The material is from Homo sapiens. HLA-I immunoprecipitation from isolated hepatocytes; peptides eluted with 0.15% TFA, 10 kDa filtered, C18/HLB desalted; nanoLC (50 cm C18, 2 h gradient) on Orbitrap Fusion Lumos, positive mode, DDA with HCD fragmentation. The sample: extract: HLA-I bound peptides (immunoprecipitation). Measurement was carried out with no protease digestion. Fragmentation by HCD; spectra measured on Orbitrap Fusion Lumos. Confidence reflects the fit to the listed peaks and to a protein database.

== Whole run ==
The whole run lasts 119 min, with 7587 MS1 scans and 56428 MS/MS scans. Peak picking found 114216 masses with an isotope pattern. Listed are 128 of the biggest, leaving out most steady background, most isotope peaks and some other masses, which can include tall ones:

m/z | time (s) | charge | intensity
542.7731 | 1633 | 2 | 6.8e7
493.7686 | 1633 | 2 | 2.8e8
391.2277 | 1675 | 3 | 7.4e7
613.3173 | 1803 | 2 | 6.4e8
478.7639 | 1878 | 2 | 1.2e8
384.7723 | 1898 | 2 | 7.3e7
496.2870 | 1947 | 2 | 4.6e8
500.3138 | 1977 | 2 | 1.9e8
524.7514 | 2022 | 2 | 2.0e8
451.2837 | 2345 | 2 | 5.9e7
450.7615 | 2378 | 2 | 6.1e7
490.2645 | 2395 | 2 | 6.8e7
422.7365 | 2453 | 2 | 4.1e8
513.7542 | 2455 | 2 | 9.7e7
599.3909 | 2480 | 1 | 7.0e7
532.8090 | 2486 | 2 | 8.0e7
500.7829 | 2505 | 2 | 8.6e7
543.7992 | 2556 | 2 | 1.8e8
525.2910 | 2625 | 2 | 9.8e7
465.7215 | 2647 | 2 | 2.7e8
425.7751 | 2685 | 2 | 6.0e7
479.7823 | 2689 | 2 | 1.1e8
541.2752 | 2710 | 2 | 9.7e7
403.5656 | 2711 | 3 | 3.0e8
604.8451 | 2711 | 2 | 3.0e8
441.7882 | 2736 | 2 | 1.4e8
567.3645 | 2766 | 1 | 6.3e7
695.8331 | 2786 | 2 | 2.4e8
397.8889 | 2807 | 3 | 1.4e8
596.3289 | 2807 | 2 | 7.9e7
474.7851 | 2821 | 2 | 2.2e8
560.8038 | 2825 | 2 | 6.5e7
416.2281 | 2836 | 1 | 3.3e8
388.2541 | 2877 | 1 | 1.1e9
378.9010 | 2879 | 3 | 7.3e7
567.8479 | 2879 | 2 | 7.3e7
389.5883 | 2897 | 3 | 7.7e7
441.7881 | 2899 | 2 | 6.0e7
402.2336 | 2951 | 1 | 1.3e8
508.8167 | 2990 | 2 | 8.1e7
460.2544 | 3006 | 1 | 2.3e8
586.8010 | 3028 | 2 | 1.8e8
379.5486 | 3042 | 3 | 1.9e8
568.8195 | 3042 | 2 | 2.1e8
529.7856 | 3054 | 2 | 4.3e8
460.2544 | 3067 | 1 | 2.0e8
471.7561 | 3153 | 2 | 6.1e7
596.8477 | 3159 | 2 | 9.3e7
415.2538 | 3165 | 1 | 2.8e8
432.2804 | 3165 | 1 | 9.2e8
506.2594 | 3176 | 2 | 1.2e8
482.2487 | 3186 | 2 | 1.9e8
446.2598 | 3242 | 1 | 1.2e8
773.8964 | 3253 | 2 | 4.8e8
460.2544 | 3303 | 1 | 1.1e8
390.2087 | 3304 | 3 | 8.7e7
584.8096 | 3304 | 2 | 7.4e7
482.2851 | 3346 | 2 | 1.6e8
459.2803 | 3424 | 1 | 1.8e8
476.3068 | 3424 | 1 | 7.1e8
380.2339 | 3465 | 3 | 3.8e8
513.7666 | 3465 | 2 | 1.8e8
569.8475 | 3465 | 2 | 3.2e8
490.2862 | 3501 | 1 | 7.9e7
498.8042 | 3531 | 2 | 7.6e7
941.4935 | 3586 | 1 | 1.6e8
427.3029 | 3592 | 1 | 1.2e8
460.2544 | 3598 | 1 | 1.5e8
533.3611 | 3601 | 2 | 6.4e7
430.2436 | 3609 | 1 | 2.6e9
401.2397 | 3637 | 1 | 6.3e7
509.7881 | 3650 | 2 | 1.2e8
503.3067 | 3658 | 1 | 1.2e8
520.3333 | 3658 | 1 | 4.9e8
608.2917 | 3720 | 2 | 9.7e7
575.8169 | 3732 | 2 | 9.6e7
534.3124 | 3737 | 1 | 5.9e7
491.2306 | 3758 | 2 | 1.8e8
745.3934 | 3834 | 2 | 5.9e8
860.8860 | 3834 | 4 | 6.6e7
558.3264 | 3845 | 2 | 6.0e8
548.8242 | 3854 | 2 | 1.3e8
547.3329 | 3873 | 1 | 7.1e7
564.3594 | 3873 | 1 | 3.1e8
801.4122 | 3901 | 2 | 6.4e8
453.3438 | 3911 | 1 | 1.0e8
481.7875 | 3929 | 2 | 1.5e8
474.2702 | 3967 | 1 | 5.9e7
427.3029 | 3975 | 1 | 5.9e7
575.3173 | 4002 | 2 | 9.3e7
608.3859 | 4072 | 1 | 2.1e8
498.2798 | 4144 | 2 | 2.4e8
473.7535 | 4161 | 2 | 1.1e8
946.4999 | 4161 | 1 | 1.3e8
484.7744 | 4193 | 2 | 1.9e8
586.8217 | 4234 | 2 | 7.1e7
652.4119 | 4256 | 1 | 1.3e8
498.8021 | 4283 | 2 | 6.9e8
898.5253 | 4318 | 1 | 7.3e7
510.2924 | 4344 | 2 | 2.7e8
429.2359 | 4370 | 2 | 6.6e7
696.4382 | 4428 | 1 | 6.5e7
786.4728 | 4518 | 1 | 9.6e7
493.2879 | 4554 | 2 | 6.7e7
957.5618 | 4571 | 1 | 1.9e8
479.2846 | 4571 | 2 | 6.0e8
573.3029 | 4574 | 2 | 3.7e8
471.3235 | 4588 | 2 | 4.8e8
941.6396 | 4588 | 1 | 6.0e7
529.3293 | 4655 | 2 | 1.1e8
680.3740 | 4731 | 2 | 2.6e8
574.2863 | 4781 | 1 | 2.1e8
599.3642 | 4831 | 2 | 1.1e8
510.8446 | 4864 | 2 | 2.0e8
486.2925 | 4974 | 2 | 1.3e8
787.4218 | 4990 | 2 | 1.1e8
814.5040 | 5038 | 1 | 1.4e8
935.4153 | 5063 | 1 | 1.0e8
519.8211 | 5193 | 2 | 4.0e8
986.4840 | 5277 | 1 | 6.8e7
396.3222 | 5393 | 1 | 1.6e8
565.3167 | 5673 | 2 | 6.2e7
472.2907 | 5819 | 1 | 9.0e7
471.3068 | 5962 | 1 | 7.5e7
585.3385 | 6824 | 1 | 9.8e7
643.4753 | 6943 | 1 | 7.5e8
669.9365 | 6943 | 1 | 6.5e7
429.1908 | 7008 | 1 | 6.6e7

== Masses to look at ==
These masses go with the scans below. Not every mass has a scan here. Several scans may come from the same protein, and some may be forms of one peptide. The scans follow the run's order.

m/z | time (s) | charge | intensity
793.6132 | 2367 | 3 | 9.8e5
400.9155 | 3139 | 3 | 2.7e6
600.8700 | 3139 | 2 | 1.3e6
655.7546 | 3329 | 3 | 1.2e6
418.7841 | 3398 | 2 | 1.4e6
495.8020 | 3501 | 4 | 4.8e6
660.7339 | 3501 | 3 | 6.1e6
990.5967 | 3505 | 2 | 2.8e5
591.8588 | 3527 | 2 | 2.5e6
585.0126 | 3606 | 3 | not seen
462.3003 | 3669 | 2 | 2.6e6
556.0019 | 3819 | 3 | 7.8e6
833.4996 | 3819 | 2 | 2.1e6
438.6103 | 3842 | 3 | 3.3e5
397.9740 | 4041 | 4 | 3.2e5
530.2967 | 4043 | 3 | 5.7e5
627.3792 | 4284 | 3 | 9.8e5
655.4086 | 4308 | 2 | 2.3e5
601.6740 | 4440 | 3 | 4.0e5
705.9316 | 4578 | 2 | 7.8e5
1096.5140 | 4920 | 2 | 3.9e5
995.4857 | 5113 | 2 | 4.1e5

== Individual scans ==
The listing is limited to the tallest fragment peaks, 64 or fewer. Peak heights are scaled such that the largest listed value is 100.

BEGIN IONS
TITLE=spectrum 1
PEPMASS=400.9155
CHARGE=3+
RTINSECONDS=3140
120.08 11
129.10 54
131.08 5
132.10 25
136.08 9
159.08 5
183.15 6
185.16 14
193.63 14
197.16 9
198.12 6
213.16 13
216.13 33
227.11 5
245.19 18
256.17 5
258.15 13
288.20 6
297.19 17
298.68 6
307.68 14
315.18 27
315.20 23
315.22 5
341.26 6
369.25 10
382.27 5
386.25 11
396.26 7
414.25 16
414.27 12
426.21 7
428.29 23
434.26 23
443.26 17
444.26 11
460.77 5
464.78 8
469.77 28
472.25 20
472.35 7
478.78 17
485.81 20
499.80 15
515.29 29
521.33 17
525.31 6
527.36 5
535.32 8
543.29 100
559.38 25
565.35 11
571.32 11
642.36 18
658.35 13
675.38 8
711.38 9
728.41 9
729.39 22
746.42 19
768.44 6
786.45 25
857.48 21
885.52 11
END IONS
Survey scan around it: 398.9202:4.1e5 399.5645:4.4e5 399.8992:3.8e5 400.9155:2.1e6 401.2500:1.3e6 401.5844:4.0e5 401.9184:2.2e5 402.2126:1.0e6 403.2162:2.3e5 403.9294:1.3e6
Hits:
  ASRVEVSKVLI - 0.99
Fragment annotation: 131.08 a2; 132.10 y1; 159.08 b2; 245.19 y2; 297.19 int. VSK-H2O; 315.18 b3; 315.20 int. VSK; 341.26 int. KVL; 386.25 a4; 414.25 b4; 414.27 int. VSKV; 428.29 int. SKVL; 469.77 b9-H2O^2+; 472.25 int. SRVE; 472.35 y4; 478.78 b9^2+; 515.29 a5; 535.32 b10^2+; 543.29 b5; 559.38 y5; 565.35 y10^2+; 642.36 b6; 711.38 b7-H2O; 729.39 b7; 857.48 b8

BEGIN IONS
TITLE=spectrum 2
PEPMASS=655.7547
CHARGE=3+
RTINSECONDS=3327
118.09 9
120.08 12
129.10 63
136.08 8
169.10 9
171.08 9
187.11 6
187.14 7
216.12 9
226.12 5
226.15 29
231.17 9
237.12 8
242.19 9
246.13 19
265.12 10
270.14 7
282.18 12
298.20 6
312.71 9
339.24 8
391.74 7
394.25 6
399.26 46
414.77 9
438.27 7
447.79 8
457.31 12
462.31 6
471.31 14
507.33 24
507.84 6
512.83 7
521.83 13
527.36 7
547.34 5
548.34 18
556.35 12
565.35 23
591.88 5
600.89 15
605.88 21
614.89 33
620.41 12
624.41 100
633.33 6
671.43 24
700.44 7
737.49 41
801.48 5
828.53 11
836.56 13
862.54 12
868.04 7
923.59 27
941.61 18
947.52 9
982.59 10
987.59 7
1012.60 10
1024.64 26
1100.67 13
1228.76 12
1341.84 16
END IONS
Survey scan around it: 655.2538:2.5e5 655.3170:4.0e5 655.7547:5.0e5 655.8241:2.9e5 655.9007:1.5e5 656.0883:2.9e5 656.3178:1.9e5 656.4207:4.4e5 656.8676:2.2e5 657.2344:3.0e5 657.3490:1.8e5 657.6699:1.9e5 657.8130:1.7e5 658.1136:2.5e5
Hits:
  IKKGKATTITSVLPKPALV - 0.99
Fragment annotation: 118.09 y1; 169.10 int. PA; 187.11 int. SV; 226.15 int. PK; 231.17 y2; 242.19 b2; 282.18 int. PAL; 312.71 y6^2+; 339.24 int. LPK; 394.25 int. PKPA; 399.26 y4; 414.77 b8^2+; 471.31 b9^2+; 507.33 int. PKPAL; 512.83 y10^2+; 521.83 b10^2+; 527.36 y5; 556.35 b11-H2O^2+; 565.35 b11^2+; 605.88 b12-H2O^2+; 614.89 b12^2+; 624.41 y6; 671.43 b13^2+; 737.49 y7; 828.53 b8; 836.56 y8; 862.54 y17^2+; 868.04 b17^2+; 923.59 y9; 941.61 b9; 1024.64 y10; 1228.76 b12; 1341.84 b13

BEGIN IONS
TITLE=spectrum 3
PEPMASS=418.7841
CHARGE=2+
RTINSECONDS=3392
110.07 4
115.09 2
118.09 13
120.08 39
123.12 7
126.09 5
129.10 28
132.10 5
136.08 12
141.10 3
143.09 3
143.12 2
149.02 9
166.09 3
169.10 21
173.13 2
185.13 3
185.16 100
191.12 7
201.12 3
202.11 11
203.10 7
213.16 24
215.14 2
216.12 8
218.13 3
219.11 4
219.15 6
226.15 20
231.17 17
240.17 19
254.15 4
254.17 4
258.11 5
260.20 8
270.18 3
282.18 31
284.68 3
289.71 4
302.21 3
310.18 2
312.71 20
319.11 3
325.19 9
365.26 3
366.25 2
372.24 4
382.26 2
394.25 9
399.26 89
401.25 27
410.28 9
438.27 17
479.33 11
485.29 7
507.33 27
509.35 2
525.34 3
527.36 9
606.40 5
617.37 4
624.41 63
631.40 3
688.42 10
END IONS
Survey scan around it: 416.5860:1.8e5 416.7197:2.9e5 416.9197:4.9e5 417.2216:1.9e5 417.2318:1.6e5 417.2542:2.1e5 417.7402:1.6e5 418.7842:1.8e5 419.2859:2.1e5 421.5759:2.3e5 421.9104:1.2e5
Against scan 2, the neutral mass is about 1128.69 Da lighter. Recurring here: that scan's y1, y2, y4, y5, y6 and y6^2+. Moved by the same mass: that scan's b13 to 213.16 (b2 here).
Hits:
  VLPKPALV - 0.99
Fragment annotation: 118.09 y1; 141.10 int. PA-CO; 169.10 int. PA; 185.13 int. AL; 185.16 a2; 213.16 b2; 226.15 int. PK; 231.17 y2; 282.18 int. PAL; 302.21 y3; 312.71 y6^2+; 394.25 int. PKPA; 399.26 y4; 410.28 int. KPAL; 507.33 int. PKPAL; 527.36 y5; 606.40 b6; 624.41 y6

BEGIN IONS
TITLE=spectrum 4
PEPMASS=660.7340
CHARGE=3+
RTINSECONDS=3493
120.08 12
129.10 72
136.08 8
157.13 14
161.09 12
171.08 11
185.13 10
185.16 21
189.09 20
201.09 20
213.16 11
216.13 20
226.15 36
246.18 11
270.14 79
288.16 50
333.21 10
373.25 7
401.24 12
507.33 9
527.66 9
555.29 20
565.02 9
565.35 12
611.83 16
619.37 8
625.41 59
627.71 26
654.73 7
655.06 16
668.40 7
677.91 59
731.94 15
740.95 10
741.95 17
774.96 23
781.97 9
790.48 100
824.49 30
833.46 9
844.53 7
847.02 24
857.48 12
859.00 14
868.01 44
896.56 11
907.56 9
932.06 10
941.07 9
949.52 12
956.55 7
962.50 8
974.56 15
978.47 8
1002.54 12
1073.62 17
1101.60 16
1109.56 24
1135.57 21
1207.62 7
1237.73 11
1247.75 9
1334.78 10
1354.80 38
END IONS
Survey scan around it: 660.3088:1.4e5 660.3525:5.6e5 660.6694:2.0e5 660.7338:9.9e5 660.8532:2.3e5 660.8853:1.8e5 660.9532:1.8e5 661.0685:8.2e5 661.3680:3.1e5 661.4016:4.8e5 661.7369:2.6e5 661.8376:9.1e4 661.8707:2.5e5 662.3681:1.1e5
Hits:
  TSVLPKPALVASRVEVSKV - 0.99
Fragment annotation: 157.13 int. AL-CO; 161.09 a2; 171.08 b2-H2O; 185.13 int. AL; 185.16 int. VL-CO; 189.09 b2; 213.16 int. VL; 216.13 int. SK; 226.15 int. PK; 246.18 y2; 270.14 b3-H2O; 288.16 b3; 333.21 y3; 373.25 a4; 401.24 b4; 507.33 int. PKPAL; 565.02 y16^3+; 565.35 y16^3+ iso1; 654.73 parent-H2O^3+; 655.06 parent-NH3^3+; 677.91 y13^2+; 741.95 y14^2+; 774.96 b15^2+; 781.97 y15-NH3^2+; 790.48 y15^2+; 824.49 b16^2+; 847.02 y16^2+; 859.00 b17-H2O^2+; 868.01 b17^2+; 896.56 y17^2+; 907.56 b9; 932.06 b18^2+; 956.55 y9-H2O; 974.56 y9; 1354.80 y13

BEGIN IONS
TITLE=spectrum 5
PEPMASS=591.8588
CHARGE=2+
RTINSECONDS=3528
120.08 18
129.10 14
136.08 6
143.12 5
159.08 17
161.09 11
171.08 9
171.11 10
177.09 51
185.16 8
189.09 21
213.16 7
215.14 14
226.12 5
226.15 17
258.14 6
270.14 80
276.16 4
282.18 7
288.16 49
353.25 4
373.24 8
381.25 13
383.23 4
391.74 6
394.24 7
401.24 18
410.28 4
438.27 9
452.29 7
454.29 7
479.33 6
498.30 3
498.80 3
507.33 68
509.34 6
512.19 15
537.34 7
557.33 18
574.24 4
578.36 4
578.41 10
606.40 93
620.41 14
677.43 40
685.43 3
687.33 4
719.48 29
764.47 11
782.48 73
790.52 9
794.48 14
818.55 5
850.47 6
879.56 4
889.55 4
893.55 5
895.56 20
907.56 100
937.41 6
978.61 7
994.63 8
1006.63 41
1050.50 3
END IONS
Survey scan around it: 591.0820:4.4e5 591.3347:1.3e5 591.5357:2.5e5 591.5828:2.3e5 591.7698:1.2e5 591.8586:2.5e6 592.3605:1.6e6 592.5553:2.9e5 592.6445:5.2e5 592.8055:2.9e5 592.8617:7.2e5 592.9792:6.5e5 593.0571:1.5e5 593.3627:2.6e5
Compared with scan 4, the neutral mass is about 797.48 Da lighter. Recurring here: scan 4's b2, b3, b4 and b9. Moved by the same mass, divided by the ion's charge: scan 4's y9 to 177.09 (y2 here), y13 to 557.33 (y6 here), y15^2+ to 391.74 (y8^2+ here).
Hits:
  TSVLPKPALVAS - 0.99
Fragment annotation: 143.12 int. VA-CO; 159.08 y2-H2O; 161.09 a2; 171.08 b2-H2O; 171.11 int. VA; 177.09 y2; 185.16 int. VL-CO; 189.09 b2; 213.16 int. VL; 226.15 int. PK; 258.14 y3-H2O; 270.14 b3-H2O; 276.16 y3; 282.18 int. PAL; 288.16 b3; 373.24 a4; 381.25 int. PALV; 383.23 b4-H2O; 391.74 y8^2+; 394.24 int. PKPA; 401.24 b4; 410.28 int. KPAL; 452.29 int. PALVA; 454.29 b9^2+; 498.30 b5; 507.33 int. PKPAL; 557.33 y6; 606.40 int. PKPALV; 685.43 y7; 764.47 y8-H2O; 782.48 y8; 794.48 b8; 879.56 a9; 889.55 b9-H2O; 895.56 y9; 907.56 b9; 994.63 y10; 1006.63 b10

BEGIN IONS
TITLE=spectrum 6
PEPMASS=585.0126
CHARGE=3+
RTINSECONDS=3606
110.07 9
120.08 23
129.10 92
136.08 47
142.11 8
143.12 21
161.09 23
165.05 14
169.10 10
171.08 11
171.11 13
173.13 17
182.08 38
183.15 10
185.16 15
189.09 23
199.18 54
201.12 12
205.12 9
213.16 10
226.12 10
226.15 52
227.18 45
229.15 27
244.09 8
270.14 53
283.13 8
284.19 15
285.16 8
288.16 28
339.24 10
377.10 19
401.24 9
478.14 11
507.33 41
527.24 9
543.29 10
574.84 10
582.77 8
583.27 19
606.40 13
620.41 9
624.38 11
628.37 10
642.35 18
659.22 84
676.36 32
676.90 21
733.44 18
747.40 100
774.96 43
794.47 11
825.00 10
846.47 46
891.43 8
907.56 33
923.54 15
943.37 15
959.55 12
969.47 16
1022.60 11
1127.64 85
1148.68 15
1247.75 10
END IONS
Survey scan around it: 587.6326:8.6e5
Compared with scan 4, this peptide measures about 227.16 Da lighter. Shared peaks include that scan's b2, b3, b4, b9 and b15^2+. Moved by the same mass, divided by the ion's charge: that scan's y9 to 747.40 (y7 here), y13 to 1127.64 (y11 here), y14^2+ to 628.37 (y12^2+ here), y15^2+ to 676.90 (y13^2+ here), y16^2+ to 733.44 (y14^2+ here).
Hits:
  TSVLPKPALVASRVEVS - 0.99
Fragment annotation: 161.09 a2; 171.08 b2-H2O; 189.09 b2; 205.12 y2; 270.14 b3-H2O; 288.16 b3; 339.24 int. LPK; 401.24 b4; 507.33 int. PKPAL; 606.40 int. PKPALV; 628.37 y12^2+; 676.36 y6; 676.90 y13^2+; 733.44 y14^2+; 747.40 y7; 774.96 b15^2+; 794.47 b8; 846.47 y8; 907.56 b9; 959.55 y9; 1127.64 y11

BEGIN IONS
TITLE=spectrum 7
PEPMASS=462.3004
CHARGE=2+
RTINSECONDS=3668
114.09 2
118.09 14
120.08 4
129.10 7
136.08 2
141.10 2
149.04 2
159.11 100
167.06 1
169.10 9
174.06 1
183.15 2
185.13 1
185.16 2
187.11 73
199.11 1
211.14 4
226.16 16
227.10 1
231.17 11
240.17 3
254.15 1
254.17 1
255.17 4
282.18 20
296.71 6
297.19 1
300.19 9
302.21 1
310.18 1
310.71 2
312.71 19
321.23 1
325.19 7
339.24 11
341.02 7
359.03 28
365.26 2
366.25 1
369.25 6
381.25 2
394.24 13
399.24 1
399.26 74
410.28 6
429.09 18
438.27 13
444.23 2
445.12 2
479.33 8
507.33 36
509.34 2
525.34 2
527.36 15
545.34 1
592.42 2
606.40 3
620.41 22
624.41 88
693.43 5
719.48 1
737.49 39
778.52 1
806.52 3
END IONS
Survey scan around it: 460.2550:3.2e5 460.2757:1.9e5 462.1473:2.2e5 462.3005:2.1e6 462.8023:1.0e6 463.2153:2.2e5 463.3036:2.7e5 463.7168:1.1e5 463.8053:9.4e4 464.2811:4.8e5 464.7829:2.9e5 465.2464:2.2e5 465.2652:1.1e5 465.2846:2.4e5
Relative to scan 3, the neutral mass is about 87.03 Da heavier. Shared peaks include scan 3's y1, y2, y3, y4, y5, y6 and y6^2+. Shifted by that mass: that scan's b2 to 300.19 (b3 here), b6 to 693.43 (b7 here).
Hits:
  SVLPKPALV - 0.99
Fragment annotation: 118.09 y1; 159.11 a2; 169.10 b2-H2O; 183.15 int. LP-CO; 185.13 int. AL; 187.11 b2; 211.14 int. LP; 226.16 int. PK; 231.17 y2; 254.17 b5-H2O^2+; 282.18 b3-H2O; 297.19 int. KPA; 300.19 b3; 302.21 y3; 312.71 y6^2+; 339.24 int. LPK; 369.25 y7^2+; 381.25 y4-H2O; 394.24 int. PKPA; 399.26 y4; 410.28 int. KPAL; 507.33 b5-H2O; 525.34 b5; 527.36 y5; 624.41 y6; 693.43 b7; 737.49 y7; 778.52 a8; 806.52 b8

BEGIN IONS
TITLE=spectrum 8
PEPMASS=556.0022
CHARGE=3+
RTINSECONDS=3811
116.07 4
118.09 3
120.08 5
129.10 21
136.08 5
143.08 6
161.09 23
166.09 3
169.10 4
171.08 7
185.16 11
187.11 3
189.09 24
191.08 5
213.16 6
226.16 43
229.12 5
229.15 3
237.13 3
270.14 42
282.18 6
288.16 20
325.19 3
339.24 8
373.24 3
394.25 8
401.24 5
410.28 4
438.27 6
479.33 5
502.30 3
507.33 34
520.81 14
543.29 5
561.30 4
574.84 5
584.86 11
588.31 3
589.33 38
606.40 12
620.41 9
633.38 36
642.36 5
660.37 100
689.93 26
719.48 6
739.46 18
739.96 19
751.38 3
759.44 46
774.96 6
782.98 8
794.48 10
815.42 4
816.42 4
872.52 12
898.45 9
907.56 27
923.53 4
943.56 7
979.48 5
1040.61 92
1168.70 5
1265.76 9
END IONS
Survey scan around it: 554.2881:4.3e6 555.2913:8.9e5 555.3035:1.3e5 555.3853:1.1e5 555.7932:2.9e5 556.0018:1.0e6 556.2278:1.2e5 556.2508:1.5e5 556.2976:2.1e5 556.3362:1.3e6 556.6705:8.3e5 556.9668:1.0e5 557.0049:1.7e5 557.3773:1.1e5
Relative to scan 6, this peptide measures about 87.03 Da lighter. The peaks in common include scan 6's b2, b3, b4, b8, b9 and b15^2+. Moved by the same mass: that scan's y2 to 118.09 (y1 here), y6 to 589.33 (y5 here), y7 to 660.37 (y6 here), y8 to 759.44 (y7 here), y9 to 872.52 (y8 here).
Hits:
  TSVLPKPALVASRVEV - 0.99
Fragment annotation: 118.09 y1; 161.09 a2; 169.10 int. PA; 171.08 b2-H2O; 185.16 int. VL-CO; 187.11 int. SV; 189.09 b2; 213.16 int. VL; 226.16 int. PK; 229.12 y2-H2O; 270.14 b3-H2O; 282.18 int. PAL; 288.16 b3; 339.24 int. LPK; 373.24 a4; 394.25 int. PKPA; 401.24 b4; 410.28 int. KPAL; 502.30 y4; 507.33 int. PKPAL; 520.81 y10^2+; 584.86 y11^2+; 589.33 y5; 606.40 int. PKPALV; 633.38 y12^2+; 642.36 y6-H2O; 660.37 y6; 689.93 y13^2+; 739.46 y14^2+; 739.96 y14^2+ iso1; 759.44 y7; 774.96 b15^2+; 782.98 y15^2+; 794.48 b8; 872.52 y8; 907.56 b9; 943.56 y9; 1040.61 y10; 1168.70 y11; 1265.76 y12

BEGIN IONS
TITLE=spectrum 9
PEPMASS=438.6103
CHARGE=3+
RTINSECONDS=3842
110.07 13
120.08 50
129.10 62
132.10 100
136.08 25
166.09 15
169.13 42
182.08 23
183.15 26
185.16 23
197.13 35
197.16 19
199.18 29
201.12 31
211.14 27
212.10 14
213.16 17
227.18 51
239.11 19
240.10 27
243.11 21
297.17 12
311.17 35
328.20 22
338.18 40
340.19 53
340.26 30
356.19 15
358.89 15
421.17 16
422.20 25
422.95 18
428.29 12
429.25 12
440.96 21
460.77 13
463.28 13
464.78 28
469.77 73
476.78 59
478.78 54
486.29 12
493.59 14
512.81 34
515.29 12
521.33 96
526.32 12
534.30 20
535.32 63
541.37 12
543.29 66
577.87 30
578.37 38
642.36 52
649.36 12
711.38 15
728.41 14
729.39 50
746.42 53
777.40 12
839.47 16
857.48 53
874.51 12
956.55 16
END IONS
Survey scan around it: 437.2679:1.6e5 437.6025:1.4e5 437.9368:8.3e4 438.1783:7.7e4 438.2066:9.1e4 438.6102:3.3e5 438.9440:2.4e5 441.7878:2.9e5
Relative to scan 1, this peptide measures about 113.08 Da heavier. The peaks in common include scan 1's b5, b6, b7, b8, b9^2+, b10^2+ and y1.
Hits:
  ASRVEVSKVLIL - 0.99
Fragment annotation: 132.10 y1; 227.18 y2-H2O; 297.17 b3-H2O; 340.26 y3-H2O; 356.19 b7-H2O^2+; 428.29 int. SKVL; 429.25 b8^2+; 469.77 b9-H2O^2+; 478.78 b9^2+; 515.29 a5; 526.32 b10-H2O^2+; 535.32 b10^2+; 543.29 b5; 642.36 b6; 711.38 b7-H2O; 729.39 b7; 839.47 b8-H2O; 857.48 b8; 956.55 b9

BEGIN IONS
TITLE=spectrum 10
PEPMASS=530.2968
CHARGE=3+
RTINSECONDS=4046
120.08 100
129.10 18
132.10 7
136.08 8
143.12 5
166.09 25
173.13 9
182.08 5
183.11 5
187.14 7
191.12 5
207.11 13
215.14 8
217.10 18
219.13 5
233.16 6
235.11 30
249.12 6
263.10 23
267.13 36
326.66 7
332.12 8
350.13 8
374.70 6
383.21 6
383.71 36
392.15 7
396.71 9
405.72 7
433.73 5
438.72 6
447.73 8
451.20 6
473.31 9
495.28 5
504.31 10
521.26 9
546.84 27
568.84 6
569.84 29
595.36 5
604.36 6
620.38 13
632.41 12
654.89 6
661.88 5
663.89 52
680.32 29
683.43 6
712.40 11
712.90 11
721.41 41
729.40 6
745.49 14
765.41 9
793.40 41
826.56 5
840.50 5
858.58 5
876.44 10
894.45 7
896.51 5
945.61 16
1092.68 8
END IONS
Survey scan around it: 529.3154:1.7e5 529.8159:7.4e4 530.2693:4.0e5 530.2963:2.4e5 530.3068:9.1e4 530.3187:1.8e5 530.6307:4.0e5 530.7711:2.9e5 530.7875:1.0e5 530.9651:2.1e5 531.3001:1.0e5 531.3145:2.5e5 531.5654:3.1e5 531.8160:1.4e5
Hits:
  FDSFFSLIKKGKAT - 0.99
Fragment annotation: 120.08 immonium F; 235.11 a2; 263.10 b2; 332.12 b3-H2O; 350.13 b3; 473.31 y9^2+; 504.31 y5; 546.84 y10^2+; 620.38 y11^2+; 632.41 y6; 654.89 y12-H2O^2+; 663.89 y12^2+; 712.40 y13-H2O^2+; 712.90 y13-H2O^2+ iso1; 721.41 y13^2+; 745.49 y7; 858.58 y8; 945.61 y9; 1092.68 y10

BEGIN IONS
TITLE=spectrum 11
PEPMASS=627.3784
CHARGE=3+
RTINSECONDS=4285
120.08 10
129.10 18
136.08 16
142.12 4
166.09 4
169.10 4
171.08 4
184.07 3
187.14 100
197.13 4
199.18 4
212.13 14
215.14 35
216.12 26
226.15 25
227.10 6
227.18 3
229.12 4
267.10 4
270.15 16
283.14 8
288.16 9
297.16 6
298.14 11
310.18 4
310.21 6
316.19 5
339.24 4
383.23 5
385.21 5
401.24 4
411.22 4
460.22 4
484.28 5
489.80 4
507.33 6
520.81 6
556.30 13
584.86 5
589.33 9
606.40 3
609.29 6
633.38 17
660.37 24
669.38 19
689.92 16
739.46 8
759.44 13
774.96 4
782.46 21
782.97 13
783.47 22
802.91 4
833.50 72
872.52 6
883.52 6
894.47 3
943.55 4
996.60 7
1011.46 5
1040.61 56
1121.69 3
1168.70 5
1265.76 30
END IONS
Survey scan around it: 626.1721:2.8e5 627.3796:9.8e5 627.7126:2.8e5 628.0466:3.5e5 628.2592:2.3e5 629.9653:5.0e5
Relative to scan 8, this peptide measures about 214.13 Da heavier. The peaks in common include scan 8's y10, y10^2+, y11, y11^2+, y12, y12^2+, y14^2+ and y15^2+. Moved by the same mass: that scan's b9 to 1121.69 (b11 here).
Hits:
  TITSVLPKPALVASRVEV - 0.99
Fragment annotation: 169.10 int. PA; 187.14 a2; 197.13 b2-H2O; 215.14 b2; 226.15 int. PK; 229.12 y2-H2O; 270.15 int. TSV-H2O; 288.16 int. TSV; 310.21 int. VLP; 316.19 b3; 339.24 int. LPK; 385.21 b4-H2O; 401.24 int. ITSV; 484.28 b5-H2O; 507.33 int. PKPAL; 520.81 y10^2+; 584.86 y11^2+; 589.33 y5; 606.40 int. PKPALV; 633.38 y12^2+; 660.37 y6; 689.92 b14^2+; 739.46 y14^2+; 759.44 y7; 782.97 y15^2+; 783.47 y15^2+ iso1; 833.50 y16^2+; 872.52 y8; 943.55 y9; 1040.61 y10; 1121.69 b11; 1168.70 y11; 1265.76 y12

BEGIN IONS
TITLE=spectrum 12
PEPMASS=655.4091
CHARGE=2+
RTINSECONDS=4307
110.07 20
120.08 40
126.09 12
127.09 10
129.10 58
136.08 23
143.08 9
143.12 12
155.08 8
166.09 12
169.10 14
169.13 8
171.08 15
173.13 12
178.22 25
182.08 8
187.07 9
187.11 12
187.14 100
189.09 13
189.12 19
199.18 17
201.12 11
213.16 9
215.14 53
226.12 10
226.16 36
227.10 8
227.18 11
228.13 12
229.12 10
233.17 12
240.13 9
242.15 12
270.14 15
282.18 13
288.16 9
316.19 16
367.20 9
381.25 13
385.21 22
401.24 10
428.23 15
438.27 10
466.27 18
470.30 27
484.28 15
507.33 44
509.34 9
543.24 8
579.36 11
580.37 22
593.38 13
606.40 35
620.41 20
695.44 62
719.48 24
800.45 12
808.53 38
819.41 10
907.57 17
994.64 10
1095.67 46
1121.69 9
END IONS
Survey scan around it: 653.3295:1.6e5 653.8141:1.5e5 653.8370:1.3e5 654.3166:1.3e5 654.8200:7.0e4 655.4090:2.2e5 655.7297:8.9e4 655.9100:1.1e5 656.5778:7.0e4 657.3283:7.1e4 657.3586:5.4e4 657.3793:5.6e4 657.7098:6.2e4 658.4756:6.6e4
Against scan 11, this peptide measures about 570.31 Da lighter. Recurring here: scan 11's b2, b3 and b11. Shifted by that mass: that scan's y7 to 189.12 (y2 here), y10 to 470.30 (y5 here), y12 to 695.44 (y7 here).
Hits:
  TITSVLPKPALVA - 0.99
Fragment annotation: 187.14 a2; 189.12 y2; 215.14 b2; 270.14 int. TSV-H2O; 282.18 int. PAL; 288.16 int. TSV; 316.19 b3; 381.25 int. PALV; 385.21 b4-H2O; 401.24 int. ITSV; 470.30 y5; 484.28 b5-H2O; 507.33 int. PKPAL; 606.40 int. PKPALV; 695.44 y7; 808.53 y8; 994.64 y10; 1095.67 y11; 1121.69 b11

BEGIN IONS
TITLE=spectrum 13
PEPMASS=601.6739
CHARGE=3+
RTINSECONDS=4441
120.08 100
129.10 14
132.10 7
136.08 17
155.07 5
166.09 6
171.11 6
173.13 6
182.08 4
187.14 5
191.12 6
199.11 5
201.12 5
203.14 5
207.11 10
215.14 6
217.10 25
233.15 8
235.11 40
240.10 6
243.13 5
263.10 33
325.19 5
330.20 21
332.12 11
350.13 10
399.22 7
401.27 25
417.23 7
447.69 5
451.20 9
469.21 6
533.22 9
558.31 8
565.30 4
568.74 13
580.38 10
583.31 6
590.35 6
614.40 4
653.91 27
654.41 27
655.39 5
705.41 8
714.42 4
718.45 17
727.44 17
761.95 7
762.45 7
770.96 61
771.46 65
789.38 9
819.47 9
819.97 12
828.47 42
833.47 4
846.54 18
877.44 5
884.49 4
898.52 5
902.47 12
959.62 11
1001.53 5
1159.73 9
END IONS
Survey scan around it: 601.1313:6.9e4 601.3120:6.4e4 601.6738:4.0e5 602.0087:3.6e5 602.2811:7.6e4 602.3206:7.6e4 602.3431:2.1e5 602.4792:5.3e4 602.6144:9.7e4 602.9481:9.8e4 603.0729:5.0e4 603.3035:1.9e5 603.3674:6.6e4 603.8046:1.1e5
Compared with scan 10, this peptide measures about 214.13 Da heavier. Shared peaks include that scan's b2 and b3. Shifted by that mass, divided by the ion's charge: that scan's y5 to 718.45 (y7 here), y6 to 846.54 (y8 here), y7 to 959.62 (y9 here), y9 to 1159.73 (y11 here), y9^2+ to 580.38 (y11^2+ here).
Hits:
  FDSFFSLIKKGKATTI - 0.99
Fragment annotation: 120.08 immonium F; 132.10 y1; 173.13 int. SL-CO; 201.12 int. SL; 215.14 y2-H2O; 233.15 y2; 235.11 a2; 263.10 b2; 332.12 b3-H2O; 350.13 b3; 469.21 int. SFFS; 580.38 y11^2+; 590.35 y6; 653.91 y12^2+; 654.41 y12^2+ iso1; 718.45 y7; 727.44 y13^2+; 761.95 y14-H2O^2+; 762.45 y14-H2O^2+ iso1; 770.96 y14^2+; 771.46 y14^2+ iso1; 819.47 y15-H2O^2+; 819.97 y15-H2O^2+ iso1; 828.47 y15^2+; 846.54 y8; 959.62 y9; 1159.73 y11

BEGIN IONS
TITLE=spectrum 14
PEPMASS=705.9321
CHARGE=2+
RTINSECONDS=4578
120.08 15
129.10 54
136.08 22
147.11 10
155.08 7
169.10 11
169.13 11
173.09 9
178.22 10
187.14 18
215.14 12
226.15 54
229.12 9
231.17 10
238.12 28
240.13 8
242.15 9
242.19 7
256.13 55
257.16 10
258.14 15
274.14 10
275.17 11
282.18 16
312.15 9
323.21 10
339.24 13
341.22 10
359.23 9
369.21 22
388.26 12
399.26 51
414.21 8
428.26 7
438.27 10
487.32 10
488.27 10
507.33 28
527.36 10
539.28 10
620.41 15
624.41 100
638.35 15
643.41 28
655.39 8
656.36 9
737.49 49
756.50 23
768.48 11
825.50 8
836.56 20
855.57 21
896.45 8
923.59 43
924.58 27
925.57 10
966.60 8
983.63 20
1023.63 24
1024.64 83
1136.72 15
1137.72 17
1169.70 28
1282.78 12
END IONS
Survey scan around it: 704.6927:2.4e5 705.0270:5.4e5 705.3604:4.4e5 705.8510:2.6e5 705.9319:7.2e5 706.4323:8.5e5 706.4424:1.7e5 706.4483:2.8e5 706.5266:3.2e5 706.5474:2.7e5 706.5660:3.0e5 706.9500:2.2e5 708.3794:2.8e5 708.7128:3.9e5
Compared with scan 7, this peptide measures about 487.26 Da heavier. Recurring here: scan 7's y2, y4, y5, y6 and y7.
Hits:
  ATTITSVLPKPALV - 0.99
Fragment annotation: 155.08 b2-H2O; 169.10 int. PA; 173.09 b2; 187.14 int. TI-CO; 215.14 int. TI; 226.15 int. PK; 231.17 y2; 256.13 b3-H2O; 274.14 b3; 282.18 int. PAL; 323.21 int. PKP; 339.24 int. LPK; 369.21 b4-H2O; 399.26 y4; 488.27 b5; 507.33 int. PKPAL; 527.36 y5; 624.41 y6; 656.36 b7-H2O; 737.49 y7; 836.56 y8; 923.59 y9; 1024.64 y10; 1137.72 y11

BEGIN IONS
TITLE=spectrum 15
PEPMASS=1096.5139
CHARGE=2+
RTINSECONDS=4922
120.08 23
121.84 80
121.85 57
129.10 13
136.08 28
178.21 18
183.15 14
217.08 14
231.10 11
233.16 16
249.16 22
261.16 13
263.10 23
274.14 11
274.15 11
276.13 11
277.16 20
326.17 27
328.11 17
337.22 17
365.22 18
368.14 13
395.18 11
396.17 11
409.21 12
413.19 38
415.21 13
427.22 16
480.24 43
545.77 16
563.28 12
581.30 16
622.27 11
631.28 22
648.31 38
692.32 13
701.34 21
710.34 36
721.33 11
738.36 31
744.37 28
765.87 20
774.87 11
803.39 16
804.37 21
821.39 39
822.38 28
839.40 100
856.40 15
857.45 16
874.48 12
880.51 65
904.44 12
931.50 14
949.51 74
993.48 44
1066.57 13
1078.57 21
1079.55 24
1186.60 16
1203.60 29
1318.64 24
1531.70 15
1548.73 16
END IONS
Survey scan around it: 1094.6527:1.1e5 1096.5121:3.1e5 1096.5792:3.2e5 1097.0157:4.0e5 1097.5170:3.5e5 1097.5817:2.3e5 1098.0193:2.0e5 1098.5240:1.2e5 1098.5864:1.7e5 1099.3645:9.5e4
Hits:
  QFHPEVTPGPIDTEYLFDS - 0.99
Fragment annotation: 120.08 immonium F; 136.08 immonium Y; 217.08 int. DT; 231.10 int. TE; 233.16 int. LF-CO; 249.16 int. YL-CO; 261.16 int. LF; 263.10 int. FD; 276.13 b2; 277.16 int. YL; 326.17 int. PEV; 365.22 int. PGPI; 368.14 y3; 395.18 b3-H2O; 396.17 b3-NH3; 413.19 b3; 427.22 int. PEVT; 480.24 int. PGPID; 545.77 b10^2+; 581.30 int. PEVTPG; 622.27 b5-NH3; 701.34 b13-H2O^2+; 710.34 b13^2+; 721.33 b6-NH3; 738.36 b6; 765.87 b14-H2O^2+; 774.87 b14^2+; 821.39 b7-H2O; 822.38 b7-NH3; 839.40 b7; 856.40 b15^2+; 904.44 b16-NH3^2+; 993.48 b9; 1186.60 b11-NH3; 1203.60 b11; 1318.64 b12; 1531.70 b14-NH3; 1548.73 b14

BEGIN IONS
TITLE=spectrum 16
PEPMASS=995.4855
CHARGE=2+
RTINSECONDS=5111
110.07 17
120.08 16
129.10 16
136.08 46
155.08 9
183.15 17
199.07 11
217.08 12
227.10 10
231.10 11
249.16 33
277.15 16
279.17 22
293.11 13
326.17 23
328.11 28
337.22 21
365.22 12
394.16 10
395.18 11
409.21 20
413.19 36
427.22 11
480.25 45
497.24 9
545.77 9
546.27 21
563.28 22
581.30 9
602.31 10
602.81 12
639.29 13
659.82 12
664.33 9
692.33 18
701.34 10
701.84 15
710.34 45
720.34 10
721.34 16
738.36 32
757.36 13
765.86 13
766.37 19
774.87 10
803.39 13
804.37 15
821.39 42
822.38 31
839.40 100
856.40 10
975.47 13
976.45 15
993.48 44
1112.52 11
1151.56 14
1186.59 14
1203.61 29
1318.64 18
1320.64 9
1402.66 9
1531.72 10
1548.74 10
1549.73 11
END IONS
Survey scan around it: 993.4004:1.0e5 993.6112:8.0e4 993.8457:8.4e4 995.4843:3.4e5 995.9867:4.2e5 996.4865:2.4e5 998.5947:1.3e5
Against scan 15, the neutral mass is about 202.06 Da lighter. The peaks in common include scan 15's b9, b10^2+, b11, b12, b13^2+, b14, b14^2+ and b15^2+.
Hits:
  QFHPEVTPGPIDTEYLF - 0.99
Fragment annotation: 110.07 immonium H; 120.08 immonium F; 136.08 immonium Y; 155.08 int. PG; 199.07 int. DT-H2O; 217.08 int. DT; 227.10 int. PE; 231.10 int. TE; 249.16 int. YL-CO; 277.15 int. YL; 279.17 y2; 293.11 int. EY; 326.17 int. PEV; 365.22 int. PGPI; 394.16 int. TEY; 395.18 b3-H2O; 413.19 b3; 427.22 int. PEVT; 480.25 int. PGPID; 497.24 b9^2+; 545.77 b10^2+; 581.30 int. PEVTPG; 602.31 b11^2+; 602.81 b11^2+ iso1; 639.29 b5; 659.82 b12^2+; 701.34 b13-H2O^2+; 701.84 b13-H2O^2+ iso1; 710.34 b13^2+; 720.34 b6-H2O; 721.34 b6-NH3; 738.36 b6; 765.86 b14-H2O^2+; 766.37 b14-H2O^2+ iso1; 774.87 b14^2+; 821.39 b7-H2O; 822.38 b7-NH3; 839.40 b7; 856.40 b15^2+; 975.47 b9-H2O; 976.45 b9-NH3; 993.48 b9; 1151.56 y10; 1186.59 b11-NH3; 1203.61 b11; 1318.64 b12; 1402.66 b13-NH3; 1531.72 b14-NH3; 1548.74 b14

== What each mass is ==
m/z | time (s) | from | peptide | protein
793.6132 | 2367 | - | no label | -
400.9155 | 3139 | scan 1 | ASRVEVSKVLI | CPS1
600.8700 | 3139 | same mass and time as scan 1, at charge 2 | ASRVEVSKVLI | CPS1
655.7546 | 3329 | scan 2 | IKKGKATTITSVLPKPALV | CPS1
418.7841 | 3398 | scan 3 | VLPKPALV | CPS1
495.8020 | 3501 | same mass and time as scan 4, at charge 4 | TSVLPKPALVASRVEVSKV | CPS1
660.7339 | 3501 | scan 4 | TSVLPKPALVASRVEVSKV | CPS1
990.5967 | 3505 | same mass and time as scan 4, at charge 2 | TSVLPKPALVASRVEVSKV | CPS1
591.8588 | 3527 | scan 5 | TSVLPKPALVAS | CPS1
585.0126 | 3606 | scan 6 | TSVLPKPALVASRVEVS | CPS1
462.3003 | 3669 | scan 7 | SVLPKPALV | CPS1
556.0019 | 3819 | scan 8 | TSVLPKPALVASRVEV | CPS1
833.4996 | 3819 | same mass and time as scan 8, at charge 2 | TSVLPKPALVASRVEV | CPS1
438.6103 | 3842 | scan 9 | ASRVEVSKVLIL | CPS1
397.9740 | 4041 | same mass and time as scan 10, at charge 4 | FDSFFSLIKKGKAT | CPS1
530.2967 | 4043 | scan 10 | FDSFFSLIKKGKAT | CPS1
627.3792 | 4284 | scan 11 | TITSVLPKPALVASRVEV | CPS1
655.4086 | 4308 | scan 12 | TITSVLPKPALVA | CPS1
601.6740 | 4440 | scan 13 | FDSFFSLIKKGKATTI | CPS1
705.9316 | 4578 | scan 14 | ATTITSVLPKPALV | CPS1
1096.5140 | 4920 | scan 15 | QFHPEVTPGPIDTEYLFDS | CPS1
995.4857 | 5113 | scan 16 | QFHPEVTPGPIDTEYLF | CPS1

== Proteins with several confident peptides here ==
- Scans 1, 2, 3, 4, 5, 6, 7, 8, 9, 10, 11, 12, 13, 14, 15 and 16: 16 peptides of Carbamoyl-phosphate synthase [ammonia], mitochondrial (CPS1, P31327). These scans cover residues 375-428 of its 1500 residues.